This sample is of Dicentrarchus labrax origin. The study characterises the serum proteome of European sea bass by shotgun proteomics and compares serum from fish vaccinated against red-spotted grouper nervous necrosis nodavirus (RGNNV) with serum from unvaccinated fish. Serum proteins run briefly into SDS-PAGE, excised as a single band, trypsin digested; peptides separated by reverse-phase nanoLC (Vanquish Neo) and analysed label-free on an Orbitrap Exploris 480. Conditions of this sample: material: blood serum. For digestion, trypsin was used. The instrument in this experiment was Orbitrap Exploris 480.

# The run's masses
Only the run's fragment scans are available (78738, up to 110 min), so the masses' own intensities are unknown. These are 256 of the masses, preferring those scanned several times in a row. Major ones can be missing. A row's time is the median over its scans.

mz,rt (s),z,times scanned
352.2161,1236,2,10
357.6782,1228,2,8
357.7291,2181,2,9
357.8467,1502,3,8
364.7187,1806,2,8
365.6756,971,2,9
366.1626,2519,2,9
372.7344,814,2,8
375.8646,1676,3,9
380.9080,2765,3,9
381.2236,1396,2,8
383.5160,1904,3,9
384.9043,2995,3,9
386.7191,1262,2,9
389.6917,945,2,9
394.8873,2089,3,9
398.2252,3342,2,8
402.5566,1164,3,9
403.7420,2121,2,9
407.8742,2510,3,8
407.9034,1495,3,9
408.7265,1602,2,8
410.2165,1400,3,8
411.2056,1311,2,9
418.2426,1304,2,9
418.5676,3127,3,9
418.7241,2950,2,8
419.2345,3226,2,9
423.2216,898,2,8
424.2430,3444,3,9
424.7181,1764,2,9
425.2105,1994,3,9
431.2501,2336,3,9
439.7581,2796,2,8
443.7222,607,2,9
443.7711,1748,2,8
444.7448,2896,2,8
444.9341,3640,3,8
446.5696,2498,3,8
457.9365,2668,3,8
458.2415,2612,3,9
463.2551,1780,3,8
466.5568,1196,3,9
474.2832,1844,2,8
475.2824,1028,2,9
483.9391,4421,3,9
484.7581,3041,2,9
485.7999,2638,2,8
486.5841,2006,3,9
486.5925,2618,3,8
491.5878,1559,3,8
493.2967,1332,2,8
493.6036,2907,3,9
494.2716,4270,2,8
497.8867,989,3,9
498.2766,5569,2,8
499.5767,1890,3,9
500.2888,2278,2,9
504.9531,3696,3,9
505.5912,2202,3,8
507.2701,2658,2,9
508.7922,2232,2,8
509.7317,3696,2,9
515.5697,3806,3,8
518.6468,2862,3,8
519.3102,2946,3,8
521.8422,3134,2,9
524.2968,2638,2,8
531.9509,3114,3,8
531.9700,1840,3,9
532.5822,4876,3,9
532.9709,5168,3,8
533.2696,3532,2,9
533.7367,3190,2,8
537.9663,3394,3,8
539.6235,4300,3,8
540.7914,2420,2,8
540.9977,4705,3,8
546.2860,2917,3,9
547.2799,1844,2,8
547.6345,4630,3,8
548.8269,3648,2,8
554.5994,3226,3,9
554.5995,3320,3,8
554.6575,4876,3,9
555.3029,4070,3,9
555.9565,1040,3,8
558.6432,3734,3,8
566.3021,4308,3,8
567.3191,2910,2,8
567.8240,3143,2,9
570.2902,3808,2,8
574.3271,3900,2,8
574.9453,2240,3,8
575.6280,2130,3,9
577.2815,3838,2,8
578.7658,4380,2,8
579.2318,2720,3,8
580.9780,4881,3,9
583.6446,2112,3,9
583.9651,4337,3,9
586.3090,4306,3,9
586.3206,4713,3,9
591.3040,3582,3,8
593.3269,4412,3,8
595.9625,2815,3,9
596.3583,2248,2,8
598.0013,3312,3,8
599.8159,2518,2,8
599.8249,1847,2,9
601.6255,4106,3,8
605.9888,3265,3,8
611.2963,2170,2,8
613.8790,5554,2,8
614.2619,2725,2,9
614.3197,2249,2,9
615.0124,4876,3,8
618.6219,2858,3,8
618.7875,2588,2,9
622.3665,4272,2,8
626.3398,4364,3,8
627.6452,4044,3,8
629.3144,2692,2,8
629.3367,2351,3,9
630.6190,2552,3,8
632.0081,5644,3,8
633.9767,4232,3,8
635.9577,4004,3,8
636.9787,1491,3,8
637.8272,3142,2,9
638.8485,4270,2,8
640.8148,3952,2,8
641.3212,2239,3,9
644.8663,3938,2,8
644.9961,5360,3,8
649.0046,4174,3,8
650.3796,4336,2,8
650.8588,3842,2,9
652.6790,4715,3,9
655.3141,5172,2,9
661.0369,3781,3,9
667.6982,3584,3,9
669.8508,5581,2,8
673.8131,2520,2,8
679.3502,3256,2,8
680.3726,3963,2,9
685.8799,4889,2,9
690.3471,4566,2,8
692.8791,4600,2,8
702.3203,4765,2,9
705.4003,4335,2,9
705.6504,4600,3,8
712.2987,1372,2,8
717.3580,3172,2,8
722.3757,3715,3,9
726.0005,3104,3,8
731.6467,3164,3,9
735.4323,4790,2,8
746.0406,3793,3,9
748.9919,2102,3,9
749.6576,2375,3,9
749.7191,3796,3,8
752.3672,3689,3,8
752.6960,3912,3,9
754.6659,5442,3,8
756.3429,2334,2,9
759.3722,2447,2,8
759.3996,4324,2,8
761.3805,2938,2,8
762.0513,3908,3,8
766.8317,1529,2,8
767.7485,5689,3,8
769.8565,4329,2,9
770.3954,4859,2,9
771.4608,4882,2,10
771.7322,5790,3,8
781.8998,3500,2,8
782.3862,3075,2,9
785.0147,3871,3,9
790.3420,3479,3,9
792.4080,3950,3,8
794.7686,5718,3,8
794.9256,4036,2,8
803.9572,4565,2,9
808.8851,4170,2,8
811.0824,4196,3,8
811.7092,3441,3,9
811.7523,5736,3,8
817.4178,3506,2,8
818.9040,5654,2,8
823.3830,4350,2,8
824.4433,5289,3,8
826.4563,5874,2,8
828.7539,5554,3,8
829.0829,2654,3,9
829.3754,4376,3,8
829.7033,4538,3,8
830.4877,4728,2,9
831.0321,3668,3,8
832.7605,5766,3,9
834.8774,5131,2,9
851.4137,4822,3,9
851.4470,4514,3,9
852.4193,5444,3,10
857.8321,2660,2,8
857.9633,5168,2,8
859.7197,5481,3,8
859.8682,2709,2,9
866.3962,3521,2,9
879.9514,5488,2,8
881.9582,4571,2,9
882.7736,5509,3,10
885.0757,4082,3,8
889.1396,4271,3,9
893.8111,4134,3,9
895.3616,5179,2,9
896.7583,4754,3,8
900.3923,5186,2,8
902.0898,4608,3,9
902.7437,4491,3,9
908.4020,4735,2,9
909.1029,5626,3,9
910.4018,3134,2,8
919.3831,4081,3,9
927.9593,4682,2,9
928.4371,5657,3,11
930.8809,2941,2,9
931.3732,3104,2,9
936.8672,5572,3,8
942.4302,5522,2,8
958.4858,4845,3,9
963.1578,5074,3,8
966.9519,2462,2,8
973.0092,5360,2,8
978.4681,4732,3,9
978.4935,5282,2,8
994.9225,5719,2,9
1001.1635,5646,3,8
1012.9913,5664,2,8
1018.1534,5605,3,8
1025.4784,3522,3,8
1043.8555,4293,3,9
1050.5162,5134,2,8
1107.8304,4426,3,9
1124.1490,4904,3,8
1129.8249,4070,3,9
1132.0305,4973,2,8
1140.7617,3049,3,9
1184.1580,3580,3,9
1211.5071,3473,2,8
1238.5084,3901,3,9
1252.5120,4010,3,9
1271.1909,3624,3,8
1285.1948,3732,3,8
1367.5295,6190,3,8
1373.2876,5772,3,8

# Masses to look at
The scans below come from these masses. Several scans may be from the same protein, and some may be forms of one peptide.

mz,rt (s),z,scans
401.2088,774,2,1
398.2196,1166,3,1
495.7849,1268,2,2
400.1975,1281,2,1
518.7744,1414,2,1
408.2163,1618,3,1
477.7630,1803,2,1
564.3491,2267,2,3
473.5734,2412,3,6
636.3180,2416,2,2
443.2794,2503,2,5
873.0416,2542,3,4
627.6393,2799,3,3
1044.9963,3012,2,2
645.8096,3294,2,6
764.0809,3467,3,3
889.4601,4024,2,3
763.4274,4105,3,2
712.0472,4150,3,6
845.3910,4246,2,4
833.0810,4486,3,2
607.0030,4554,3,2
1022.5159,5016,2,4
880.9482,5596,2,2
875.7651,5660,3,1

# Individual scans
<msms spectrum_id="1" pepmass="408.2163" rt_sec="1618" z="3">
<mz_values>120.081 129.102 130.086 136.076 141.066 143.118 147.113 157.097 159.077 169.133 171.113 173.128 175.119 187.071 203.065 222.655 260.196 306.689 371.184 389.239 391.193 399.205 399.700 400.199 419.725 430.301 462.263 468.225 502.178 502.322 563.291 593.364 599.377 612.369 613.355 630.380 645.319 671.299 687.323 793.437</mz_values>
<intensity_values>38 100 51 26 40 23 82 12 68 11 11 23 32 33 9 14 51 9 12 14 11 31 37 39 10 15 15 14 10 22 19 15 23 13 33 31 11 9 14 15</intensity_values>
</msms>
Ranking: {"PSDSDKYGIIK": 0.99}
From: VWFA domain-containing protein (A0A8P4KMT6)
Matched peaks: y_1+ at 147.113, y_2+ at 260.196, y_4+ at 430.301, y_5+ at 593.364, y_8++ at 462.263, y_10++ at 563.291, b_5+ at 502.178, y_1-H2O+ at 129.102, y_1-NH3+ at 130.086, a_2+ at 157.097, imm Y at 136.076

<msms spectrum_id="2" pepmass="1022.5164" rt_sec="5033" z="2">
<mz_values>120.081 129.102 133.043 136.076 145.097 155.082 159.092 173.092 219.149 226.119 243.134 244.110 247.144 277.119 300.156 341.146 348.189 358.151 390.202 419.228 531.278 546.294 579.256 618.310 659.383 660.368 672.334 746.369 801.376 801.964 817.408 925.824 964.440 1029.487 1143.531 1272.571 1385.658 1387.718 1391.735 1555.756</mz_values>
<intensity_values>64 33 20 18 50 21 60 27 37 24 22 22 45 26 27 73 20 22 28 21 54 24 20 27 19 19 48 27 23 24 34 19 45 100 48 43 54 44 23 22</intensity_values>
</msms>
Ranking: {"FVLEGILENPDAGASPDATK": 0.99}
From: VWFA domain-containing protein (A0A8P4KMT6)
Matched peaks: y_5+ at 531.278, y_6+ at 618.310, y_8+ at 746.369, y_9+ at 817.408, y_11+ at 1029.487, y_12+ at 1143.531, y_13+ at 1272.571, y_14+ at 1385.658, y_16+ at 1555.756, b_2+ at 247.144, b_5+ at 546.294, b_6+ at 659.383, y_1-H2O+ at 129.102, a_2+ at 219.149, int AT-CO at 145.097, int AT-H2O at 155.082, int AT at 173.092, int LE at 243.134, int LEG at 300.156, int ENP at 341.146, imm F at 120.081
Probably co-isolated: ASLFYSPTNDADTSVEC[Carbamidomethyl]EIYEPEAAER, 3+, precursor 1022.12. Ions: b_4+ at 419.228, y_6+ at 672.334, y_7+ at 801.376, y_8+ at 964.440

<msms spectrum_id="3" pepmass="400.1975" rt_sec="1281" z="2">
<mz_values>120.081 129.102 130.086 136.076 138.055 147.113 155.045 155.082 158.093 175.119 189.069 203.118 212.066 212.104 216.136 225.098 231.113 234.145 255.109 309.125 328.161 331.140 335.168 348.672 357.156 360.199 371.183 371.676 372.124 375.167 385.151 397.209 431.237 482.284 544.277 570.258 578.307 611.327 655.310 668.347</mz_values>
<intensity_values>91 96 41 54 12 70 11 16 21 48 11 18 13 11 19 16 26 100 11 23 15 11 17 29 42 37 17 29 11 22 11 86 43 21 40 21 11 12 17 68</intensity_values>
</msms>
Ranking: {"MGEGHLR": 0.65}
From: a variant or close relative of VWFA domain-containing protein (A0A8P4KMT6), if the peptide is right
Matched peaks: y_1+ at 175.119, y_4+ at 482.284, y_5+ at 611.327, y_6+ at 668.347, b_2+ at 189.069, y_1-NH3+ at 158.093

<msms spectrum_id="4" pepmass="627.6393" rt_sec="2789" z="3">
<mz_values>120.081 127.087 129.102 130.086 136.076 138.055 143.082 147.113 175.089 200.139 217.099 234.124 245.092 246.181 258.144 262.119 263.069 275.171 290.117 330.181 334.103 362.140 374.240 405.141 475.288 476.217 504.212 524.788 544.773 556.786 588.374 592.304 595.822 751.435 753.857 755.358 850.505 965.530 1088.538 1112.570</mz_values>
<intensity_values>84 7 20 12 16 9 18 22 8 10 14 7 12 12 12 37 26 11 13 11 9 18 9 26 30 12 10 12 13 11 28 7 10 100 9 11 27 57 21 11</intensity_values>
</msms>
Ranking: {"FNIDTTTPHVYTTDQK": 0.90}
From: VWFA domain-containing protein (A0A8P4KMT6)
Matched peaks: y_1+ at 147.113, y_2+ at 275.171, y_6+ at 755.358, y_9+ at 1088.538, y_9++ at 544.773, y_13++ at 753.857, b_2+ at 262.119, y_1-H2O+ at 129.102, y_1-NH3+ at 130.086, y_2-NH3+ at 258.144, b_2-NH3+ at 245.092, a_2+ at 234.124, imm F at 120.081, imm Y at 136.076

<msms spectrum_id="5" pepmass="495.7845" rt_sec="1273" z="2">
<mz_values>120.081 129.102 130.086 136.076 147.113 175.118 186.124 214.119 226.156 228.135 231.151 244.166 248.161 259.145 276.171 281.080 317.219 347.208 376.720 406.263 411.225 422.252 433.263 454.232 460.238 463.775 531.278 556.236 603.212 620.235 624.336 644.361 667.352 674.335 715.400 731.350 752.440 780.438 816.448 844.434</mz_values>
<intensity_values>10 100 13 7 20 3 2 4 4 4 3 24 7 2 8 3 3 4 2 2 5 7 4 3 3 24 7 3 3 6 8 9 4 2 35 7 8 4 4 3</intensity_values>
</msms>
Ranking: {"FKAIASEPK": 0.99}
From: VWFA domain-containing protein (A0A8P4KMT6)
Matched peaks: y_1+ at 147.113, y_2+ at 244.166, y_4+ at 460.238, y_5+ at 531.278, y_6+ at 644.361, y_7+ at 715.400, y_8++ at 422.252, b_2+ at 276.171, b_3+ at 347.208, y_1-H2O+ at 129.102, y_1-NH3+ at 130.086, y_2-H2O+ at 226.156, b_2-NH3+ at 259.145, imm F at 120.081

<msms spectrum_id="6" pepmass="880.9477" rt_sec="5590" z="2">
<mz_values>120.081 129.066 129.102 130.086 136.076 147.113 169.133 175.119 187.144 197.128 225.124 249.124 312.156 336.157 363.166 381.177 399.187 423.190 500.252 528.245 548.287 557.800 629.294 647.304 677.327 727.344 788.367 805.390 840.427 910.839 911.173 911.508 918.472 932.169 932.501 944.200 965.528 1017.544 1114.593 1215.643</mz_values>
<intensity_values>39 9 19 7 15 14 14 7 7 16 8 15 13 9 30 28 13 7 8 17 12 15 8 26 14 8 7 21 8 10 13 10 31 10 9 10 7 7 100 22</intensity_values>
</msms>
Ranking: {"[Gln->pyro-Glu]-QISSFTPVLQEC[Carbamidomethyl]IQK": 0.99}
From: VWFA domain-containing protein (A0A8P4KMT6)
Matched peaks: y_1+ at 147.113, y_4+ at 548.287, y_5+ at 677.327, y_6+ at 805.390, y_7+ at 918.472, y_8+ at 1017.544, y_9+ at 1114.593, y_9++ at 557.800, y_10+ at 1215.643, b_2+ at 225.124, b_3+ at 312.156, b_4+ at 399.187, b_6+ at 647.304, y_1-H2O+ at 129.102, y_1-NH3+ at 130.086, y_6-NH3+ at 788.367, b_4-H2O+ at 381.177, b_5-H2O+ at 528.245, b_6-H2O+ at 629.294, a_2+ at 197.128, int FT at 249.124, int SFT at 336.157, int SSFT at 423.190, int PVLQEC[Carbamidomethyl] at 727.344, imm F at 120.081

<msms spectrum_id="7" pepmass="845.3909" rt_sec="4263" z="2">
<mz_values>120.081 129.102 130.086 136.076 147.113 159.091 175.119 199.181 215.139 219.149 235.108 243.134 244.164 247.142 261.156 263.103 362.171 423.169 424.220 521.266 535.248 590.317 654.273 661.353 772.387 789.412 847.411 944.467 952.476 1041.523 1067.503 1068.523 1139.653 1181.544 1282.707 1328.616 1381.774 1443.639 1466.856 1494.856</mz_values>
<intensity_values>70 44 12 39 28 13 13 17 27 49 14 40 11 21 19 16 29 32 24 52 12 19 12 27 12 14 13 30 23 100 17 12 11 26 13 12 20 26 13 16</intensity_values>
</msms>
Ranking: {"VFDFNDYQAGSALDK": 0.99}
From: VWFA domain-containing protein (A0A8P4KMT6)
Matched peaks: y_1+ at 147.113, y_6+ at 590.317, y_7+ at 661.353, y_8+ at 789.412, y_9+ at 952.476, y_10+ at 1067.503, y_11+ at 1181.544, y_12+ at 1328.616, y_13+ at 1443.639, b_2+ at 247.142, b_3+ at 362.171, y_1-H2O+ at 129.102, y_1-NH3+ at 130.086, y_8-NH3+ at 772.387, a_2+ at 219.149, int FD-CO at 235.108, int FD at 263.103, imm F at 120.081, imm Y at 136.076

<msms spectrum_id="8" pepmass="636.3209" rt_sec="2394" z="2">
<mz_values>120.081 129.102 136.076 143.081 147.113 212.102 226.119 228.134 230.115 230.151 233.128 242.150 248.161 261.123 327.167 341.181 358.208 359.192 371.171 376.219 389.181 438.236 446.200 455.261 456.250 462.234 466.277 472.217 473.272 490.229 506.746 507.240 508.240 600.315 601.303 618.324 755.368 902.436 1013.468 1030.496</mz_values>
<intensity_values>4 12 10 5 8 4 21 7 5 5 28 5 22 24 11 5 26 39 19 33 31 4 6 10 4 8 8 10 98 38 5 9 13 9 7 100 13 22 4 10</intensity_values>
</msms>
Ranking: {"AAVQFSSDYRK": 0.90}
From: VWFA domain-containing protein (A0A8P4KMT6)
Matched peaks: y_1+ at 147.113, y_3+ at 466.277, y_6+ at 755.368, y_7+ at 902.436, y_8+ at 1030.496, b_2+ at 143.081, b_3+ at 242.150, y_1-H2O+ at 129.102, y_8-NH3+ at 1013.468, y_8-H2O++ at 506.746, y_8-NH3++ at 507.240, imm F at 120.081, imm Y at 136.076

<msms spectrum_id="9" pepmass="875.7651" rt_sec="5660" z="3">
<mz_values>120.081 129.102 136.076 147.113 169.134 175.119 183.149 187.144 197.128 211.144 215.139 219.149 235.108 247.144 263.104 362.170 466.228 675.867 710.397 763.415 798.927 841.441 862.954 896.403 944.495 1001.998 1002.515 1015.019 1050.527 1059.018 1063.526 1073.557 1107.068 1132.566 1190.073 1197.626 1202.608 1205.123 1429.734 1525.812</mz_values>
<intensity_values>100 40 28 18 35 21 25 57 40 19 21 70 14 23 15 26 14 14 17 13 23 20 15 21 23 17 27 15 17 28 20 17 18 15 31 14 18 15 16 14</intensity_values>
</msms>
Against scan 7, this peptide measures about 935.51 Da heavier. The peaks in common include that scan's b_2+ and b_3+. Shifted by that mass: scan 7's y_6+ to 1525.812 (y_14+ here).
Ranking: {"VFDFNDYQAGSALDKLMGEVHLR": 0.99}
From: VWFA domain-containing protein (A0A8P4KMT6)
Matched peaks: y_1+ at 175.119, y_6+ at 710.397, y_7+ at 841.441, y_10+ at 1197.626, y_14+ at 1525.812, y_14++ at 763.415, y_15++ at 798.927, y_16++ at 862.954, y_17++ at 944.495, y_18++ at 1001.998, y_19++ at 1059.018, y_20++ at 1132.566, y_21++ at 1190.073, b_2+ at 247.144, b_3+ at 362.170, y_19-NH3++ at 1050.527, a_2+ at 219.149, int FD-CO at 235.108, int FD at 263.104, imm F at 120.081, imm Y at 136.076

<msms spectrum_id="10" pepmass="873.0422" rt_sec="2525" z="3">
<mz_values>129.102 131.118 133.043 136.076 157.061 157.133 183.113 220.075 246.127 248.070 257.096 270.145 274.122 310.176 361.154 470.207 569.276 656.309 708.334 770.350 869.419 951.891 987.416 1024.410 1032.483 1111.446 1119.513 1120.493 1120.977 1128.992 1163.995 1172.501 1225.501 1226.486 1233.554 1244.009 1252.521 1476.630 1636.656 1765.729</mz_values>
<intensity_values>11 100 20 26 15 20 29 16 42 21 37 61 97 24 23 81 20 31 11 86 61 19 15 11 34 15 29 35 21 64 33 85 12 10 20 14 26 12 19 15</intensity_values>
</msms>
Ranking: {"IC[Carbamidomethyl]SPSVAHEC[Carbamidomethyl]NENSYVNSVC[Carbamidomethyl]YK": 0.99}
From: VWFA domain-containing protein (A0A8P4KMT6)
Matched peaks: y_2+ at 310.176, y_3+ at 470.207, y_4+ at 569.276, y_5+ at 656.309, y_6+ at 770.350, y_7+ at 869.419, y_8+ at 1032.483, y_9+ at 1119.513, y_10+ at 1233.554, y_12+ at 1476.630, y_14+ at 1765.729, y_15++ at 951.891, y_16++ at 987.416, y_19++ at 1128.992, y_20++ at 1172.501, y_21++ at 1252.521, b_2+ at 274.122, b_3+ at 361.154, y_1-H2O+ at 129.102, y_20-NH3++ at 1163.995, y_21-NH3++ at 1244.009, a_2+ at 246.127, int C[Carbamidomethyl]S-CO at 220.075, int C[Carbamidomethyl]S at 248.070, imm C(cam) at 133.043, imm Y at 136.076

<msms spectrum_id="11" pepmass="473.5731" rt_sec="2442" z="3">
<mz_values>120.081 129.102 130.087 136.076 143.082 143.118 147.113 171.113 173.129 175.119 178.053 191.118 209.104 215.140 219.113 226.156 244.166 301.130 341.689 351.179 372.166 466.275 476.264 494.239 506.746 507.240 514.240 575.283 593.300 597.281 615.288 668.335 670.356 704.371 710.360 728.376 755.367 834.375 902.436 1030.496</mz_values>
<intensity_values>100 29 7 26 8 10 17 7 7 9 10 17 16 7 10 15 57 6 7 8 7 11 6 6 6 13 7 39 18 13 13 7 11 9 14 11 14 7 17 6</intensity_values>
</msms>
Against scan 8, the neutral mass is about 147.07 Da heavier. The peaks in common include that scan's y_1+, y_3+, y_6+, y_7+ and y_8+.
Ranking: {"FAAVQFSSDYRK": 0.99}
From: VWFA domain-containing protein (A0A8P4KMT6)
Matched peaks: y_1+ at 147.113, y_3+ at 466.275, y_5+ at 668.335, y_6+ at 755.367, y_7+ at 902.436, y_8+ at 1030.496, b_2+ at 219.113, y_1-H2O+ at 129.102, y_1-NH3+ at 130.087, y_8-H2O++ at 506.746, y_8-NH3++ at 507.240, a_2+ at 191.118, int AA at 143.082, int AV-CO at 143.118, int AV at 171.113, imm F at 120.081, imm Y at 136.076

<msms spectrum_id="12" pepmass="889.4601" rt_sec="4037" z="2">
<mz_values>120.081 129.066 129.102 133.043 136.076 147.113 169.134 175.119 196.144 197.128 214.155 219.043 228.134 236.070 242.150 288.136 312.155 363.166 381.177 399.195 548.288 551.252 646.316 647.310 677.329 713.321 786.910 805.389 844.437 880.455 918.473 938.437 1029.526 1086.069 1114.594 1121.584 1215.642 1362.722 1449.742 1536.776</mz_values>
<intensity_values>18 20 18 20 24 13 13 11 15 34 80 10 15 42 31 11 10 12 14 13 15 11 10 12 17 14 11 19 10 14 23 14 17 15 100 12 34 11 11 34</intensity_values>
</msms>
Compared with scan 6, this peptide measures about 17.02 Da heavier. Shared peaks include scan 6's y_1+, y_4+, y_5+, y_6+, y_7+, y_9+ and y_10+. Shifted by that mass: that scan's b_2+ to 242.150.
Ranking: {"QISSFTPVLQEC[Carbamidomethyl]IQK": 0.99}
From: VWFA domain-containing protein (A0A8P4KMT6)
Matched peaks: y_1+ at 147.113, y_4+ at 548.288, y_5+ at 677.329, y_6+ at 805.389, y_7+ at 918.473, y_9+ at 1114.594, y_10+ at 1215.642, y_11+ at 1362.722, y_12+ at 1449.742, y_13+ at 1536.776, b_2+ at 242.150, y_1-H2O+ at 129.102, b_3-NH3+ at 312.155, b_6-H2O+ at 646.316, b_6-NH3+ at 647.310, a_2+ at 214.155, p-H2O++ at 880.455, int PV-CO at 169.134, int PV at 197.128, imm F at 120.081, imm C(cam) at 133.043

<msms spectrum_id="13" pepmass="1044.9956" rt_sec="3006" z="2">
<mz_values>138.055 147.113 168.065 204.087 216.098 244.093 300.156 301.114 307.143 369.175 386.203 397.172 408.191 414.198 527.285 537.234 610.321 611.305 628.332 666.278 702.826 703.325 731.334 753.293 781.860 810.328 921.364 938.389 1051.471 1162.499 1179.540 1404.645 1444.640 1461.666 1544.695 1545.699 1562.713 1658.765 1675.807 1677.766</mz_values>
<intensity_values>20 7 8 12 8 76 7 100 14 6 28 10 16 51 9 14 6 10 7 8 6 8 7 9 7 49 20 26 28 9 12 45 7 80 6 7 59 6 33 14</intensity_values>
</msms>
Ranking: {"NEGILTGPQQLQGSEETC[Carbamidomethyl]K": 0.99}
From: VWFA domain-containing protein (A0A8P4KMT6)
Matched peaks: y_1+ at 147.113, y_2+ at 307.143, y_3+ at 408.191, y_4+ at 537.234, y_5+ at 666.278, y_7+ at 810.328, y_8+ at 938.389, y_9+ at 1051.471, y_10+ at 1179.540, y_12+ at 1404.645, y_12++ at 702.826, y_13+ at 1461.666, y_13++ at 731.334, y_14+ at 1562.713, y_14++ at 781.860, y_15+ at 1675.807, b_2+ at 244.093, b_3+ at 301.114, b_4+ at 414.198, b_5+ at 527.285, b_6+ at 628.332, y_8-NH3+ at 921.364, y_10-NH3+ at 1162.499, y_13-NH3+ at 1444.640, y_14-H2O+ at 1544.695, y_14-NH3+ at 1545.699, y_15-NH3+ at 1658.765, b_4-NH3+ at 397.172, b_6-H2O+ at 610.321, b_6-NH3+ at 611.305, a_2+ at 216.098, a_4+ at 386.203, int EGI at 300.156, y_12++ iso1 at 703.325

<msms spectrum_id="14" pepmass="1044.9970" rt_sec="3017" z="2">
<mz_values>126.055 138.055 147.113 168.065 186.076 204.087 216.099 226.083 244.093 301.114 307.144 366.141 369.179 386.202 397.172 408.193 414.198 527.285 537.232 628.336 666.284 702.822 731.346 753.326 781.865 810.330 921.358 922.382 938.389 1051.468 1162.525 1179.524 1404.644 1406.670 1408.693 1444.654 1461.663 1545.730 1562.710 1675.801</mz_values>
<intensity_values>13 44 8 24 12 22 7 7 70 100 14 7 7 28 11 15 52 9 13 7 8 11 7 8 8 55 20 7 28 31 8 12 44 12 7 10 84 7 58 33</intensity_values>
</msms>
The same precursor as scan 13 and at about the same time. Recurring here: that scan's y_10+, y_12+, y_12++, y_13+, y_13++, y_14+, y_14++ and y_15+.
Ranking: {"NEGILTGPQQLQGSEETC[Carbamidomethyl]K": 0.99}
From: VWFA domain-containing protein (A0A8P4KMT6)
Matched peaks: y_1+ at 147.113, y_2+ at 307.144, y_3+ at 408.193, y_4+ at 537.232, y_5+ at 666.284, y_7+ at 810.330, y_8+ at 938.389, y_9+ at 1051.468, y_10+ at 1179.524, y_12+ at 1404.644, y_12++ at 702.822, y_13+ at 1461.663, y_13++ at 731.346, y_14+ at 1562.710, y_14++ at 781.865, y_15+ at 1675.801, b_2+ at 244.093, b_3+ at 301.114, b_4+ at 414.198, b_5+ at 527.285, b_6+ at 628.336, y_8-NH3+ at 921.358, y_13-NH3+ at 1444.654, b_2-H2O+ at 226.083, b_4-NH3+ at 397.172, a_2+ at 216.099, a_4+ at 386.202

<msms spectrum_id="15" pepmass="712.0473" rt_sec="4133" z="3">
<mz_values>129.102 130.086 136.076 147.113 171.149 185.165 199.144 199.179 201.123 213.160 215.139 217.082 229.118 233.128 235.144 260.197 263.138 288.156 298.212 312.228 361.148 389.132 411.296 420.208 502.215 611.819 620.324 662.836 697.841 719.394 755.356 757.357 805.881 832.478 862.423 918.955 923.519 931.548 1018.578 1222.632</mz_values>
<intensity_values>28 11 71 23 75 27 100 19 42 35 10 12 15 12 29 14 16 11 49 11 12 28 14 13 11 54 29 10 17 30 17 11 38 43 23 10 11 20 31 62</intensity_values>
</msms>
Ranking: {"VVVLITDGDPSDSDKYGIIK": 0.99}
From: VWFA domain-containing protein (A0A8P4KMT6)
Matched peaks: y_1+ at 147.113, y_2+ at 260.197, y_8+ at 923.519, y_11+ at 1222.632, y_11++ at 611.819, y_13++ at 697.841, y_14++ at 755.356, y_15++ at 805.881, y_16++ at 862.423, b_2+ at 199.144, b_3+ at 298.212, b_4+ at 411.296, y_1-H2O+ at 129.102, y_1-NH3+ at 130.086, a_2+ at 171.149, int VL-CO at 185.165, int VL at 213.160, int IT at 215.139, int TD at 217.082, int VVL at 312.228, int TDGD at 389.132, imm Y at 136.076
Probably co-isolated: EGGYSVIVSIGESK, 2+, precursor 712.87. Ions: y_4+ at 420.208, y_6+ at 620.324, y_7+ at 719.394, y_8+ at 832.478, y_9+ at 931.548, y_10+ at 1018.578

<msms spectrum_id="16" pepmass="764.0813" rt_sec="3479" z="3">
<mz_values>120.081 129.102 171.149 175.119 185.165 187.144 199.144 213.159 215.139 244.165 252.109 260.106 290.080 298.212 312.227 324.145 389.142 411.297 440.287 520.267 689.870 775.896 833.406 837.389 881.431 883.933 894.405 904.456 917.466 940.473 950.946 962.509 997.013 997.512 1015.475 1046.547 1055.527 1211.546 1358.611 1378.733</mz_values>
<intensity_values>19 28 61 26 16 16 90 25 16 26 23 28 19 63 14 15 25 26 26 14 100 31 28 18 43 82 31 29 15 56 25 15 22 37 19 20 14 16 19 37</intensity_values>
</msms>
Against scan 15, the neutral mass is about 156.10 Da heavier. The peaks in common include scan 15's b_2+, b_3+ and b_4+. Shifted by that mass, divided by the ion's charge: that scan's y_11+ to 1378.733 (y_12+ here), y_11++ to 689.870 (y_12++ here), y_13++ to 775.896 (y_14++ here), y_14++ to 833.406 (y_15++ here), y_15++ to 883.933 (y_16++ here).
Ranking: {"VVVLITDGDPSDSDKYGIIKR": 0.90}
From: VWFA domain-containing protein (A0A8P4KMT6)
Matched peaks: y_1+ at 175.119, y_12+ at 1378.733, y_12++ at 689.870, y_14++ at 775.896, y_15++ at 833.406, y_16++ at 883.933, y_17++ at 940.473, y_18++ at 997.013, y_19++ at 1046.547, b_2+ at 199.144, b_3+ at 298.212, b_4+ at 411.297, b_17++ at 881.431, a_2+ at 171.149, int VL-CO at 185.165, int IT-CO at 187.144, int VL at 213.159, int IT at 215.139, int VVL at 312.227, y_18++ iso1 at 997.512

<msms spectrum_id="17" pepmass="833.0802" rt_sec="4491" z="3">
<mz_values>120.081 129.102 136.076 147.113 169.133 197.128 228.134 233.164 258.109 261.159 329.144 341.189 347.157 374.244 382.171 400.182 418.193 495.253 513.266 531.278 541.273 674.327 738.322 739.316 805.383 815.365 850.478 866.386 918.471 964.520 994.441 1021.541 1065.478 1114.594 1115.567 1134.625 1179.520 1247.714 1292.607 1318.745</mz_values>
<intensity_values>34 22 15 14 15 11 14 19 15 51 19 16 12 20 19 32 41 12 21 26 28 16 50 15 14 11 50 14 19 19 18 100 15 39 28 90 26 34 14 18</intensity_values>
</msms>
Against scan 12, the neutral mass is about 719.31 Da heavier. The peaks in common include scan 12's y_1+, y_6+, y_7+ and y_9+.
Ranking: {"M[Oxidation]TDDLKQISSFTPVLQEC[Carbamidomethyl]IQK": 0.60}
From: VWFA domain-containing protein (A0A8P4KMT6), if the peptide is right
Matched peaks: y_1+ at 147.113, y_6+ at 805.383, y_7+ at 918.471, y_9+ at 1114.594, y_1-H2O+ at 129.102, imm F at 120.081
Probably co-isolated: FLILNAQQPDGM[Oxidation]FR, 2+, precursor 833.42. Ions: b_2+ at 261.159, b_3+ at 374.244, y_6+ at 738.322, y_7+ at 866.386, y_8+ at 994.441, y_9+ at 1065.478, y_10+ at 1179.520, y_11+ at 1292.607

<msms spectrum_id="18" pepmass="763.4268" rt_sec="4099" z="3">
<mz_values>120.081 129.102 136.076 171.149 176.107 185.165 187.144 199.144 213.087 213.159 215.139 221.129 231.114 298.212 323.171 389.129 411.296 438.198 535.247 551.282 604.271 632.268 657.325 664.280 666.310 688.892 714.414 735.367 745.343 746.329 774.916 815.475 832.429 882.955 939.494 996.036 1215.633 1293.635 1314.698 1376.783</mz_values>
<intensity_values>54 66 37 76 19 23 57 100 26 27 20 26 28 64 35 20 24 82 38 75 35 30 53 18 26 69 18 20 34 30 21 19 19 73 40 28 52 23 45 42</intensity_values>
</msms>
Ranking: {"VVVLITDGDPSDIDKYGIIKK": 0.90}
From: a variant or close relative of VWFA domain-containing protein (A0A8P4KMT6)
Matched peaks: y_12+ at 1376.783, y_12++ at 688.892, y_14++ at 774.916, y_15++ at 832.429, y_16++ at 882.955, y_17++ at 939.494, y_18++ at 996.036, b_2+ at 199.144, b_3+ at 298.212, b_4+ at 411.296, y_1-H2O+ at 129.102, a_2+ at 171.149, int TDGD at 389.129, imm Y at 136.076

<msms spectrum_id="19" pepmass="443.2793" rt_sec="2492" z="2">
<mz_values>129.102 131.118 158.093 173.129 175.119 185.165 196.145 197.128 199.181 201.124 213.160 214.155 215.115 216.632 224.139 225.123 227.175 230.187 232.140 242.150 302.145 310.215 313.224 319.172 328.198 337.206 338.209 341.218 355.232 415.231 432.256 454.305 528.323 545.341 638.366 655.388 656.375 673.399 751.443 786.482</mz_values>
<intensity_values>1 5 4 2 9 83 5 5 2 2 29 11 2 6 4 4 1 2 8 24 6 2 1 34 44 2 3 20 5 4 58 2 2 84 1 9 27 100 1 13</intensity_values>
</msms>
Ranking: {"VLQIISGR": 0.99}
From: VWFA domain-containing protein (A0A8P4KMT6)
Matched peaks: y_1+ at 175.119, y_2+ at 232.140, y_3+ at 319.172, y_4+ at 432.256, y_4++ at 216.632, y_5+ at 545.341, y_6+ at 673.399, y_6++ at 337.206, y_7+ at 786.482, b_2+ at 213.160, b_3+ at 341.218, b_4+ at 454.305, y_1-NH3+ at 158.093, y_2-NH3+ at 215.115, y_3-NH3+ at 302.145, y_4-NH3+ at 415.231, y_6-H2O+ at 655.388, y_6-NH3+ at 656.375, y_6-H2O++ at 328.198, a_2+ at 185.165, a_3+ at 313.224, int IS-CO at 173.129, int II-CO at 199.181, int IS at 201.124, int LQ-CO at 214.155, int II at 227.175, int LQ at 242.150, int LQI at 355.232

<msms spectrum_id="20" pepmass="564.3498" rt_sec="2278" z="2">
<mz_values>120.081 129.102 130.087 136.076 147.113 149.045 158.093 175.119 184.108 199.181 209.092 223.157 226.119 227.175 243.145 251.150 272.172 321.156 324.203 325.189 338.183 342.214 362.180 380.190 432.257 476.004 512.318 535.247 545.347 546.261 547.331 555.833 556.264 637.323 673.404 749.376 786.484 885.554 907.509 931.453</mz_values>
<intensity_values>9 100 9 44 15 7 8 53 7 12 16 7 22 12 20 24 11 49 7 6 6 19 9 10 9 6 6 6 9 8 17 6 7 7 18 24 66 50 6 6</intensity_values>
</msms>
Against scan 19, the neutral mass is about 242.14 Da heavier. The peaks in common include scan 19's y_1+, y_4+, y_5+, y_6+ and y_7+.
Ranking: {"NKVLQIISGR": 0.99}
From: VWFA domain-containing protein (A0A8P4KMT6)
Matched peaks: y_1+ at 175.119, y_4+ at 432.257, y_5+ at 545.347, y_6+ at 673.404, y_7+ at 786.484, y_8+ at 885.554, b_2+ at 243.145, b_3+ at 342.214, y_1-NH3+ at 158.093, b_2-NH3+ at 226.119, b_3-H2O+ at 324.203, b_3-NH3+ at 325.189, p-NH3++ at 555.833, int II-CO at 199.181, int II at 227.175

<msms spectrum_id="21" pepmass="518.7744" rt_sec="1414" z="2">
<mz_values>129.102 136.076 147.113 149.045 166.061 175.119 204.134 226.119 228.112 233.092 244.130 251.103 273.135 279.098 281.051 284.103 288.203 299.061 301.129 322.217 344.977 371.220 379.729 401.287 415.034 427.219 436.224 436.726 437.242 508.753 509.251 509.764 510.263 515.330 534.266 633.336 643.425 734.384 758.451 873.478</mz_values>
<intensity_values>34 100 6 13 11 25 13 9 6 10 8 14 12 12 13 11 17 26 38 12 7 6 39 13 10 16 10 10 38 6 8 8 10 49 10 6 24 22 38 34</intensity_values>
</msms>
Ranking: {"YDDKNIIR": 0.99}
From: VWFA domain-containing protein (A0A8P4KMT6)
Matched peaks: y_1+ at 175.119, y_2+ at 288.203, y_3+ at 401.287, y_4+ at 515.330, y_5+ at 643.425, y_5++ at 322.217, y_6+ at 758.451, y_6++ at 379.729, y_7+ at 873.478, y_7++ at 437.242, b_2+ at 279.098, y_6-NH3++ at 371.220, a_2+ at 251.103, p-NH3++ at 510.263, int DK at 244.130, imm Y at 136.076

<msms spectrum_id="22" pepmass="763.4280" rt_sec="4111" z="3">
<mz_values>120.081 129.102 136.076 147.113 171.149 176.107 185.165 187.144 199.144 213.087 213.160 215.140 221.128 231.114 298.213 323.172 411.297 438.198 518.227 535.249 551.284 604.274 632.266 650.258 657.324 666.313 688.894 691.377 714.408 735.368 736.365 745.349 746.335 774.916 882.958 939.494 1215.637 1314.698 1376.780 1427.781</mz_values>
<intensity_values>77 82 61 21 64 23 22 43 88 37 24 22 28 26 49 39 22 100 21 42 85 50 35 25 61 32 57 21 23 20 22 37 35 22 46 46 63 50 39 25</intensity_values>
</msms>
Same precursor as scan 18 and at about the same time. The peaks in common include that scan's b_2+, b_3+, b_4+, y_12+, y_12++, y_14++, y_16++ and y_17++.
Ranking: {"VVVLITDGDPSDIDKYGIIKK": 0.90}
From: a variant or close relative of VWFA domain-containing protein (A0A8P4KMT6)
Matched peaks: y_1+ at 147.113, y_12+ at 1376.780, y_12++ at 688.894, y_14++ at 774.916, y_16++ at 882.958, y_17++ at 939.494, b_2+ at 199.144, b_3+ at 298.213, b_4+ at 411.297, y_1-H2O+ at 129.102, a_2+ at 171.149, imm Y at 136.076

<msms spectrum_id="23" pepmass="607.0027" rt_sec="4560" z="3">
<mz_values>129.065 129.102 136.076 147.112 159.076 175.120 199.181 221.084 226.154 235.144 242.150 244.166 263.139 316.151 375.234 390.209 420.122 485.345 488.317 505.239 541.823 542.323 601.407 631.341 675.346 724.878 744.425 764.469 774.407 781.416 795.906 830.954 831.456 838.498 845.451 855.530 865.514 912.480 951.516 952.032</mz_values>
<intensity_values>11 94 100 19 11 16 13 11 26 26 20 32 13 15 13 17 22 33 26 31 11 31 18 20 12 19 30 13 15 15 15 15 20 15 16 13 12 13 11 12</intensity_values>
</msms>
Ranking: {"IKNYDGLTGILENLQK": 0.60}
From: a variant or close relative of VWFA domain-containing protein (A0A8P4KMT6), if the peptide is right
Matched peaks: y_1+ at 147.112, y_5+ at 631.341, y_6+ at 744.425, y_1-H2O+ at 129.102, imm Y at 136.076

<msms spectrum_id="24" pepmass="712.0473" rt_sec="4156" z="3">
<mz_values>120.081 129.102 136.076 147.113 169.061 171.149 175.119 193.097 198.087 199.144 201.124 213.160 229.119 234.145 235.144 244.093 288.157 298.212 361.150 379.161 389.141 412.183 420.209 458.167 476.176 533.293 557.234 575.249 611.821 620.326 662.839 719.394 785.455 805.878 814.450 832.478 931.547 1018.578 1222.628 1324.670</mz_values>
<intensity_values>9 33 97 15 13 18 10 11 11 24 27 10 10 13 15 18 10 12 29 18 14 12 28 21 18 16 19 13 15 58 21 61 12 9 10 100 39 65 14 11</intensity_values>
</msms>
The same precursor as scan 15 and at about the same time. The peaks in common include that scan's b_2+, b_3+, y_1+, y_11+, y_11++ and y_15++.
Ranking: {"VVVLITDGDPSDSDKYGIIK": 0.90}
From: VWFA domain-containing protein (A0A8P4KMT6)
Matched peaks: y_1+ at 147.113, y_11+ at 1222.628, y_11++ at 611.821, y_15++ at 805.878, b_2+ at 199.144, b_3+ at 298.212, y_1-H2O+ at 129.102, a_2+ at 171.149, imm Y at 136.076
Probably co-isolated: EGGYSVIVSIGESK, 2+, precursor 712.87. Ions: y_2+ at 234.145, b_3+ at 244.093, y_4+ at 420.209, y_5+ at 533.293, y_6+ at 620.326, y_7+ at 719.394, y_8+ at 832.478, y_9+ at 931.547, y_10+ at 1018.578

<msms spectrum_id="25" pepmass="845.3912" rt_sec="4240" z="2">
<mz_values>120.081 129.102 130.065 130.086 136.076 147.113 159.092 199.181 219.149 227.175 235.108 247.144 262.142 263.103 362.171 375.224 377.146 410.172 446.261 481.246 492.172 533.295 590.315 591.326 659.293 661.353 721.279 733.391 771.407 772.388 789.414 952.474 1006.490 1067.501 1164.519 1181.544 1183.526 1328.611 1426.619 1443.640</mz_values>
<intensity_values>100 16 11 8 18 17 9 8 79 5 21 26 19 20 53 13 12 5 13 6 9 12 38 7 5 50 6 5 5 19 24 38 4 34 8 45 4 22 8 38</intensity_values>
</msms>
The same precursor as scan 7 and at about the same time. Shared peaks include scan 7's y_6+, y_7+, y_8+, y_9+, y_10+, y_11+, y_12+ and y_13+.
Ranking: {"VFDFNDYQAGSALDK": 0.99}
From: VWFA domain-containing protein (A0A8P4KMT6)
Matched peaks: y_1+ at 147.113, y_2+ at 262.142, y_3+ at 375.224, y_4+ at 446.261, y_5+ at 533.295, y_6+ at 590.315, y_7+ at 661.353, y_8+ at 789.414, y_9+ at 952.474, y_10+ at 1067.501, y_11+ at 1181.544, y_12+ at 1328.611, y_13+ at 1443.640, b_2+ at 247.144, b_3+ at 362.171, y_1-H2O+ at 129.102, y_1-NH3+ at 130.086, y_8-H2O+ at 771.407, y_8-NH3+ at 772.388, y_11-NH3+ at 1164.519, y_13-NH3+ at 1426.619, b_6-NH3+ at 721.279, a_2+ at 219.149, int FD-CO at 235.108, int FD at 263.103, int DFN at 377.146, int FDF at 410.172, int DFND at 492.172, imm F at 120.081, imm Y at 136.076

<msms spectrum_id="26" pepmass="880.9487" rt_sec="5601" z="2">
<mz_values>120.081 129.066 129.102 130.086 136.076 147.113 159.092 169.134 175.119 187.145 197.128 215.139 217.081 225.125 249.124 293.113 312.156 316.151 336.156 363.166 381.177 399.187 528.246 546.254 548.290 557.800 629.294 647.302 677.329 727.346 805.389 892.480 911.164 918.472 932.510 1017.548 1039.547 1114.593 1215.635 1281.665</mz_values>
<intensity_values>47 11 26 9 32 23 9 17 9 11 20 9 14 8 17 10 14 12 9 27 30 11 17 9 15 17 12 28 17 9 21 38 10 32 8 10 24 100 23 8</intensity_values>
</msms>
Same precursor as scan 6 and at about the same time. Shared peaks include that scan's y_4+, y_5+, y_6+, y_7+, y_8+, y_9+, y_9++ and y_10+.
Ranking: {"[Gln->pyro-Glu]-QISSFTPVLQEC[Carbamidomethyl]IQK": 0.99}
From: VWFA domain-containing protein (A0A8P4KMT6)
Matched peaks: y_1+ at 147.113, y_4+ at 548.290, y_5+ at 677.329, y_6+ at 805.389, y_7+ at 918.472, y_8+ at 1017.548, y_9+ at 1114.593, y_9++ at 557.800, y_10+ at 1215.635, b_2+ at 225.125, b_3+ at 312.156, b_4+ at 399.187, b_5+ at 546.254, b_6+ at 647.302, y_1-H2O+ at 129.102, y_1-NH3+ at 130.086, b_4-H2O+ at 381.177, b_5-H2O+ at 528.246, b_6-H2O+ at 629.294, a_2+ at 197.128, int FT at 249.124, int SFT at 336.156, int PVLQEC[Carbamidomethyl] at 727.346, imm F at 120.081

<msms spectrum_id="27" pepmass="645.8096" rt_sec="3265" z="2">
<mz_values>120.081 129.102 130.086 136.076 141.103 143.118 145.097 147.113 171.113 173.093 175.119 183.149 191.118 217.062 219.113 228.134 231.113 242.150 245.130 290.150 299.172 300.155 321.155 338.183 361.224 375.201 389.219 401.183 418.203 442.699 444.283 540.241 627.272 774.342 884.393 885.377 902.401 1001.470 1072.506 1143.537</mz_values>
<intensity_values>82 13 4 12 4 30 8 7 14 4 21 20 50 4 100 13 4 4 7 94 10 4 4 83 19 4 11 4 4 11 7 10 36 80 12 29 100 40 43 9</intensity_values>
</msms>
Compared with scan 11, this peptide measures about 128.09 Da lighter. The peaks in common include scan 11's b_2+. Shifted by that mass: that scan's y_3+ to 338.183 (y_2+ here), y_5+ to 540.241 (y_4+ here), y_6+ to 627.272 (y_5+ here), y_7+ to 774.342 (y_6+ here), y_8+ to 902.401 (y_7+ here).
Ranking: {"FAAVQFSSDYR": 0.99}
From: VWFA domain-containing protein (A0A8P4KMT6)
Matched peaks: y_1+ at 175.119, y_2+ at 338.183, y_4+ at 540.241, y_5+ at 627.272, y_6+ at 774.342, y_7+ at 902.401, y_8+ at 1001.470, y_9+ at 1072.506, y_10+ at 1143.537, b_2+ at 219.113, b_3+ at 290.150, b_4+ at 389.219, y_2-NH3+ at 321.155, y_7-H2O+ at 884.393, y_7-NH3+ at 885.377, y_7-H2O++ at 442.699, a_2+ at 191.118, a_4+ at 361.224, int AV-CO at 143.118, int AV at 171.113, int VQ at 228.134, int AAV at 242.150, int AVQ at 299.172, int VQF at 375.201, imm F at 120.081, imm Y at 136.076

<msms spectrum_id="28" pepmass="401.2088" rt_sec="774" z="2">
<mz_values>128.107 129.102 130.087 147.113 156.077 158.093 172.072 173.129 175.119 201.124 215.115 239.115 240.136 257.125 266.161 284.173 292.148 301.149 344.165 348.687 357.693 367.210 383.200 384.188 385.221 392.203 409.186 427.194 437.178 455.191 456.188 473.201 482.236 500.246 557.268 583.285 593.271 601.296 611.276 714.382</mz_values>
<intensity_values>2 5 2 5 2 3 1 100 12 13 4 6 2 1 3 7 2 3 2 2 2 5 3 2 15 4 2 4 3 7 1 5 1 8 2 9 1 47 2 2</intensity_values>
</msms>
Ranking: {"SLTDTHK": 0.99}
From: a variant or close relative of VWFA domain-containing protein (A0A8P4KMT6)
Matched peaks: y_1+ at 147.113, y_2+ at 284.173, y_3+ at 385.221, y_4+ at 500.246, y_5+ at 601.296, y_5++ at 301.149, y_6+ at 714.382, y_6++ at 357.693, b_2+ at 201.124, y_1-H2O+ at 129.102, y_1-NH3+ at 130.087, y_2-H2O+ at 266.161, y_3-H2O+ at 367.210, y_4-H2O+ at 482.236, y_5-H2O+ at 583.285, y_5-H2O++ at 292.148, y_6-H2O++ at 348.687, a_2+ at 173.129, p-H2O++ at 392.203, int TH at 239.115, int TDTH at 455.191

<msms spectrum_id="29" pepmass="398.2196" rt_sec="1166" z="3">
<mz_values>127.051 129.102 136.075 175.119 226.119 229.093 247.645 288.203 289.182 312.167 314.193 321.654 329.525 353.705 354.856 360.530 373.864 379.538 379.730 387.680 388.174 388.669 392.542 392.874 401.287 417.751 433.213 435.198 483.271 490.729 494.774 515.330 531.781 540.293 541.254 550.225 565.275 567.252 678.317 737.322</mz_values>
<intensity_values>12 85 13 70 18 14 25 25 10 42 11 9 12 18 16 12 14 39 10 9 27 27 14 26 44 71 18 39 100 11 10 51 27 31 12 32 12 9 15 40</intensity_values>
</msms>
Relative to scan 21, the neutral mass is about 156.10 Da heavier. Recurring here: that scan's y_1+, y_2+, y_3+, y_4+ and y_6++. Moved by the same mass: scan 21's b_2+ to 435.198 (b_3+ here).
Ranking: {"RYDDKNIIR": 0.99}
From: VWFA domain-containing protein (A0A8P4KMT6)
Matched peaks: y_1+ at 175.119, y_2+ at 288.203, y_3+ at 401.287, y_4+ at 515.330, y_6++ at 379.730, b_3+ at 435.198, b_4+ at 550.225, b_5+ at 678.317, b_6-H2O++ at 387.680, b_6-NH3++ at 388.174, p-NH3+++ at 392.542, imm Y at 136.075

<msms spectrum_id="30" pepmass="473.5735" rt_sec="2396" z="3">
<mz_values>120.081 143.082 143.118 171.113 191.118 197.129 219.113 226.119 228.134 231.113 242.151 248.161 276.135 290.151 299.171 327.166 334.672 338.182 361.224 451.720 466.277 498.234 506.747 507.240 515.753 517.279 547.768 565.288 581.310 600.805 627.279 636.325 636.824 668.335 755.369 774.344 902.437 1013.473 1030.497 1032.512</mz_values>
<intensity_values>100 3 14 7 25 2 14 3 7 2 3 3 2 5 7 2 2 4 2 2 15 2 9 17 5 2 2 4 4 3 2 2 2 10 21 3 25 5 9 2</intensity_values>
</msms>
The same precursor as scan 11. The peaks in common include scan 11's b_2+, y_3+, y_5+, y_6+, y_7+ and y_8+.
Ranking: {"FAAVQFSSDYRK": 0.99}
From: VWFA domain-containing protein (A0A8P4KMT6)
Matched peaks: y_3+ at 466.277, y_4+ at 581.310, y_5+ at 668.335, y_5++ at 334.672, y_6+ at 755.369, y_7+ at 902.437, y_7++ at 451.720, y_8+ at 1030.497, y_8++ at 515.753, y_9++ at 565.288, y_10++ at 600.805, y_11++ at 636.325, b_2+ at 219.113, b_3+ at 290.151, b_5+ at 517.279, y_8-NH3+ at 1013.473, y_8-H2O++ at 506.747, y_8-NH3++ at 507.240, a_2+ at 191.118, int AA at 143.082, int AV-CO at 143.118, int AV at 171.113, int VQ at 228.134, int AAV at 242.151, int QF at 276.135, int AVQ at 299.171, imm F at 120.081, y_11++ iso1 at 636.824

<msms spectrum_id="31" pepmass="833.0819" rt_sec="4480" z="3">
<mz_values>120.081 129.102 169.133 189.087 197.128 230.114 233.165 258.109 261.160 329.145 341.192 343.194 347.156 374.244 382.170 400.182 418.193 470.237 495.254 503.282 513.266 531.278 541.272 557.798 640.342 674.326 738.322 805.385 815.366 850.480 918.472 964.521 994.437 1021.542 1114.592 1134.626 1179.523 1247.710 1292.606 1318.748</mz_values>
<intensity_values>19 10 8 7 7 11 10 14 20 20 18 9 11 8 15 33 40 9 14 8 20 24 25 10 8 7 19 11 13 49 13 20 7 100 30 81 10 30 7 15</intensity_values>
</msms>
Compared with scan 12, this peptide measures about 719.32 Da heavier. The peaks in common include that scan's y_6+, y_7+ and y_9+.
Ranking: {"M[Oxidation]TDDLKQISSFTPVLQEC[Carbamidomethyl]IQK": 0.60}
From: VWFA domain-containing protein (A0A8P4KMT6), if the peptide is right
Matched peaks: y_6+ at 805.385, y_7+ at 918.472, y_9+ at 1114.592, y_9++ at 557.798, y_1-H2O+ at 129.102, imm F at 120.081
Probably co-isolated: FLILNAQQPDGM[Oxidation]FR, 2+, precursor 833.42. Ions: b_2+ at 261.160, b_3+ at 374.244, y_6+ at 738.322, y_8+ at 994.437, y_10+ at 1179.523, y_11+ at 1292.606

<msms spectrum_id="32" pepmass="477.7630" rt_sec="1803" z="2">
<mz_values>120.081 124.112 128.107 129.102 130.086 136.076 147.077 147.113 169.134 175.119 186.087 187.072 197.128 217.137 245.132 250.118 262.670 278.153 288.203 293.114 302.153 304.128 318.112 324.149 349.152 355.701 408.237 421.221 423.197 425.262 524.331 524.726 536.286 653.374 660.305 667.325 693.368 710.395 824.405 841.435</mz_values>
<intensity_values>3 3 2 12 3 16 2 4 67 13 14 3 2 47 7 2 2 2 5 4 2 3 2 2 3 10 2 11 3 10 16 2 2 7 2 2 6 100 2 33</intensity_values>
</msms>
Against scan 9, this peptide measures about 1670.76 Da lighter. Shared peaks include that scan's y_1+, y_6+ and y_7+.
Ranking: {"LMGEVHLR": 0.99}
From: VWFA domain-containing protein (A0A8P4KMT6)
Matched peaks: y_1+ at 175.119, y_2+ at 288.203, y_3+ at 425.262, y_4+ at 524.331, y_4++ at 262.670, y_5+ at 653.374, y_6+ at 710.395, y_6++ at 355.701, y_7+ at 841.435, y_7++ at 421.221, b_2+ at 245.132, b_3+ at 302.153, b_6+ at 667.325, y_3-NH3+ at 408.237, y_6-NH3+ at 693.368, y_7-NH3+ at 824.405, a_2+ at 217.137, int GE at 187.072, int MGE at 318.112, int GEVH at 423.197

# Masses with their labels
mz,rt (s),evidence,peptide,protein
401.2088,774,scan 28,SLTDTHK,a variant or close relative of VWFA domain-containing protein (A0A8P4KMT6)
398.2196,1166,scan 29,RYDDKNIIR,VWFA domain-containing protein (A0A8P4KMT6)
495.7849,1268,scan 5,FKAIASEPK,VWFA domain-containing protein (A0A8P4KMT6)
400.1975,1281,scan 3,MGEGHLR (uncertain),"a variant or close relative of VWFA domain-containing protein (A0A8P4KMT6), if the peptide is right"
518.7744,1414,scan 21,YDDKNIIR,VWFA domain-containing protein (A0A8P4KMT6)
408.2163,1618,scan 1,PSDSDKYGIIK,VWFA domain-containing protein (A0A8P4KMT6)
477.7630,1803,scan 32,LMGEVHLR,VWFA domain-containing protein (A0A8P4KMT6)
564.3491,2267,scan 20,NKVLQIISGR,VWFA domain-containing protein (A0A8P4KMT6)
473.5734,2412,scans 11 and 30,FAAVQFSSDYRK,VWFA domain-containing protein (A0A8P4KMT6)
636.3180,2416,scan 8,AAVQFSSDYRK,VWFA domain-containing protein (A0A8P4KMT6)
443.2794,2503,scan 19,VLQIISGR,VWFA domain-containing protein (A0A8P4KMT6)
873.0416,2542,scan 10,IC[Carbamidomethyl]SPSVAHEC[Carbamidomethyl]NENSYVNSVC[Carbamidomethyl]YK,VWFA domain-containing protein (A0A8P4KMT6)
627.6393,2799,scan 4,FNIDTTTPHVYTTDQK,VWFA domain-containing protein (A0A8P4KMT6)
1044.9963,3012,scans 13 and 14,NEGILTGPQQLQGSEETC[Carbamidomethyl]K,VWFA domain-containing protein (A0A8P4KMT6)
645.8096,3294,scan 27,FAAVQFSSDYR,VWFA domain-containing protein (A0A8P4KMT6)
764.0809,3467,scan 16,VVVLITDGDPSDSDKYGIIKR,VWFA domain-containing protein (A0A8P4KMT6)
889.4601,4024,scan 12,QISSFTPVLQEC[Carbamidomethyl]IQK,VWFA domain-containing protein (A0A8P4KMT6)
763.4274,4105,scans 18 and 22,VVVLITDGDPSDIDKYGIIKK,a variant or close relative of VWFA domain-containing protein (A0A8P4KMT6)
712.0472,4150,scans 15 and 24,VVVLITDGDPSDSDKYGIIK,VWFA domain-containing protein (A0A8P4KMT6)
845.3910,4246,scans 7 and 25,VFDFNDYQAGSALDK,VWFA domain-containing protein (A0A8P4KMT6)
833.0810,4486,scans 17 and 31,M[Oxidation]TDDLKQISSFTPVLQEC[Carbamidomethyl]IQK (uncertain),"VWFA domain-containing protein (A0A8P4KMT6), if the peptide is right"
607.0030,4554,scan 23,IKNYDGLTGILENLQK (uncertain),"a variant or close relative of VWFA domain-containing protein (A0A8P4KMT6), if the peptide is right"
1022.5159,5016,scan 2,FVLEGILENPDAGASPDATK,VWFA domain-containing protein (A0A8P4KMT6)
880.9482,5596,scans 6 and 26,[Gln->pyro-Glu]-QISSFTPVLQEC[Carbamidomethyl]IQK,VWFA domain-containing protein (A0A8P4KMT6)
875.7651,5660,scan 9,VFDFNDYQAGSALDKLMGEVHLR,VWFA domain-containing protein (A0A8P4KMT6)

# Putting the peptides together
- Scans 1, 2, 4, 5, 6, 7, 8, 9, 10, 11, 12, 13, 14, 15, 16, 18, 19, 20, 21, 22, 24, 25, 26, 27, 28, 29, 30 and 32: 21 peptides of VWFA domain-containing protein (A0A8P4KMT6) or of its close relatives. Scans 3, 17, 23 and 31 may belong here too.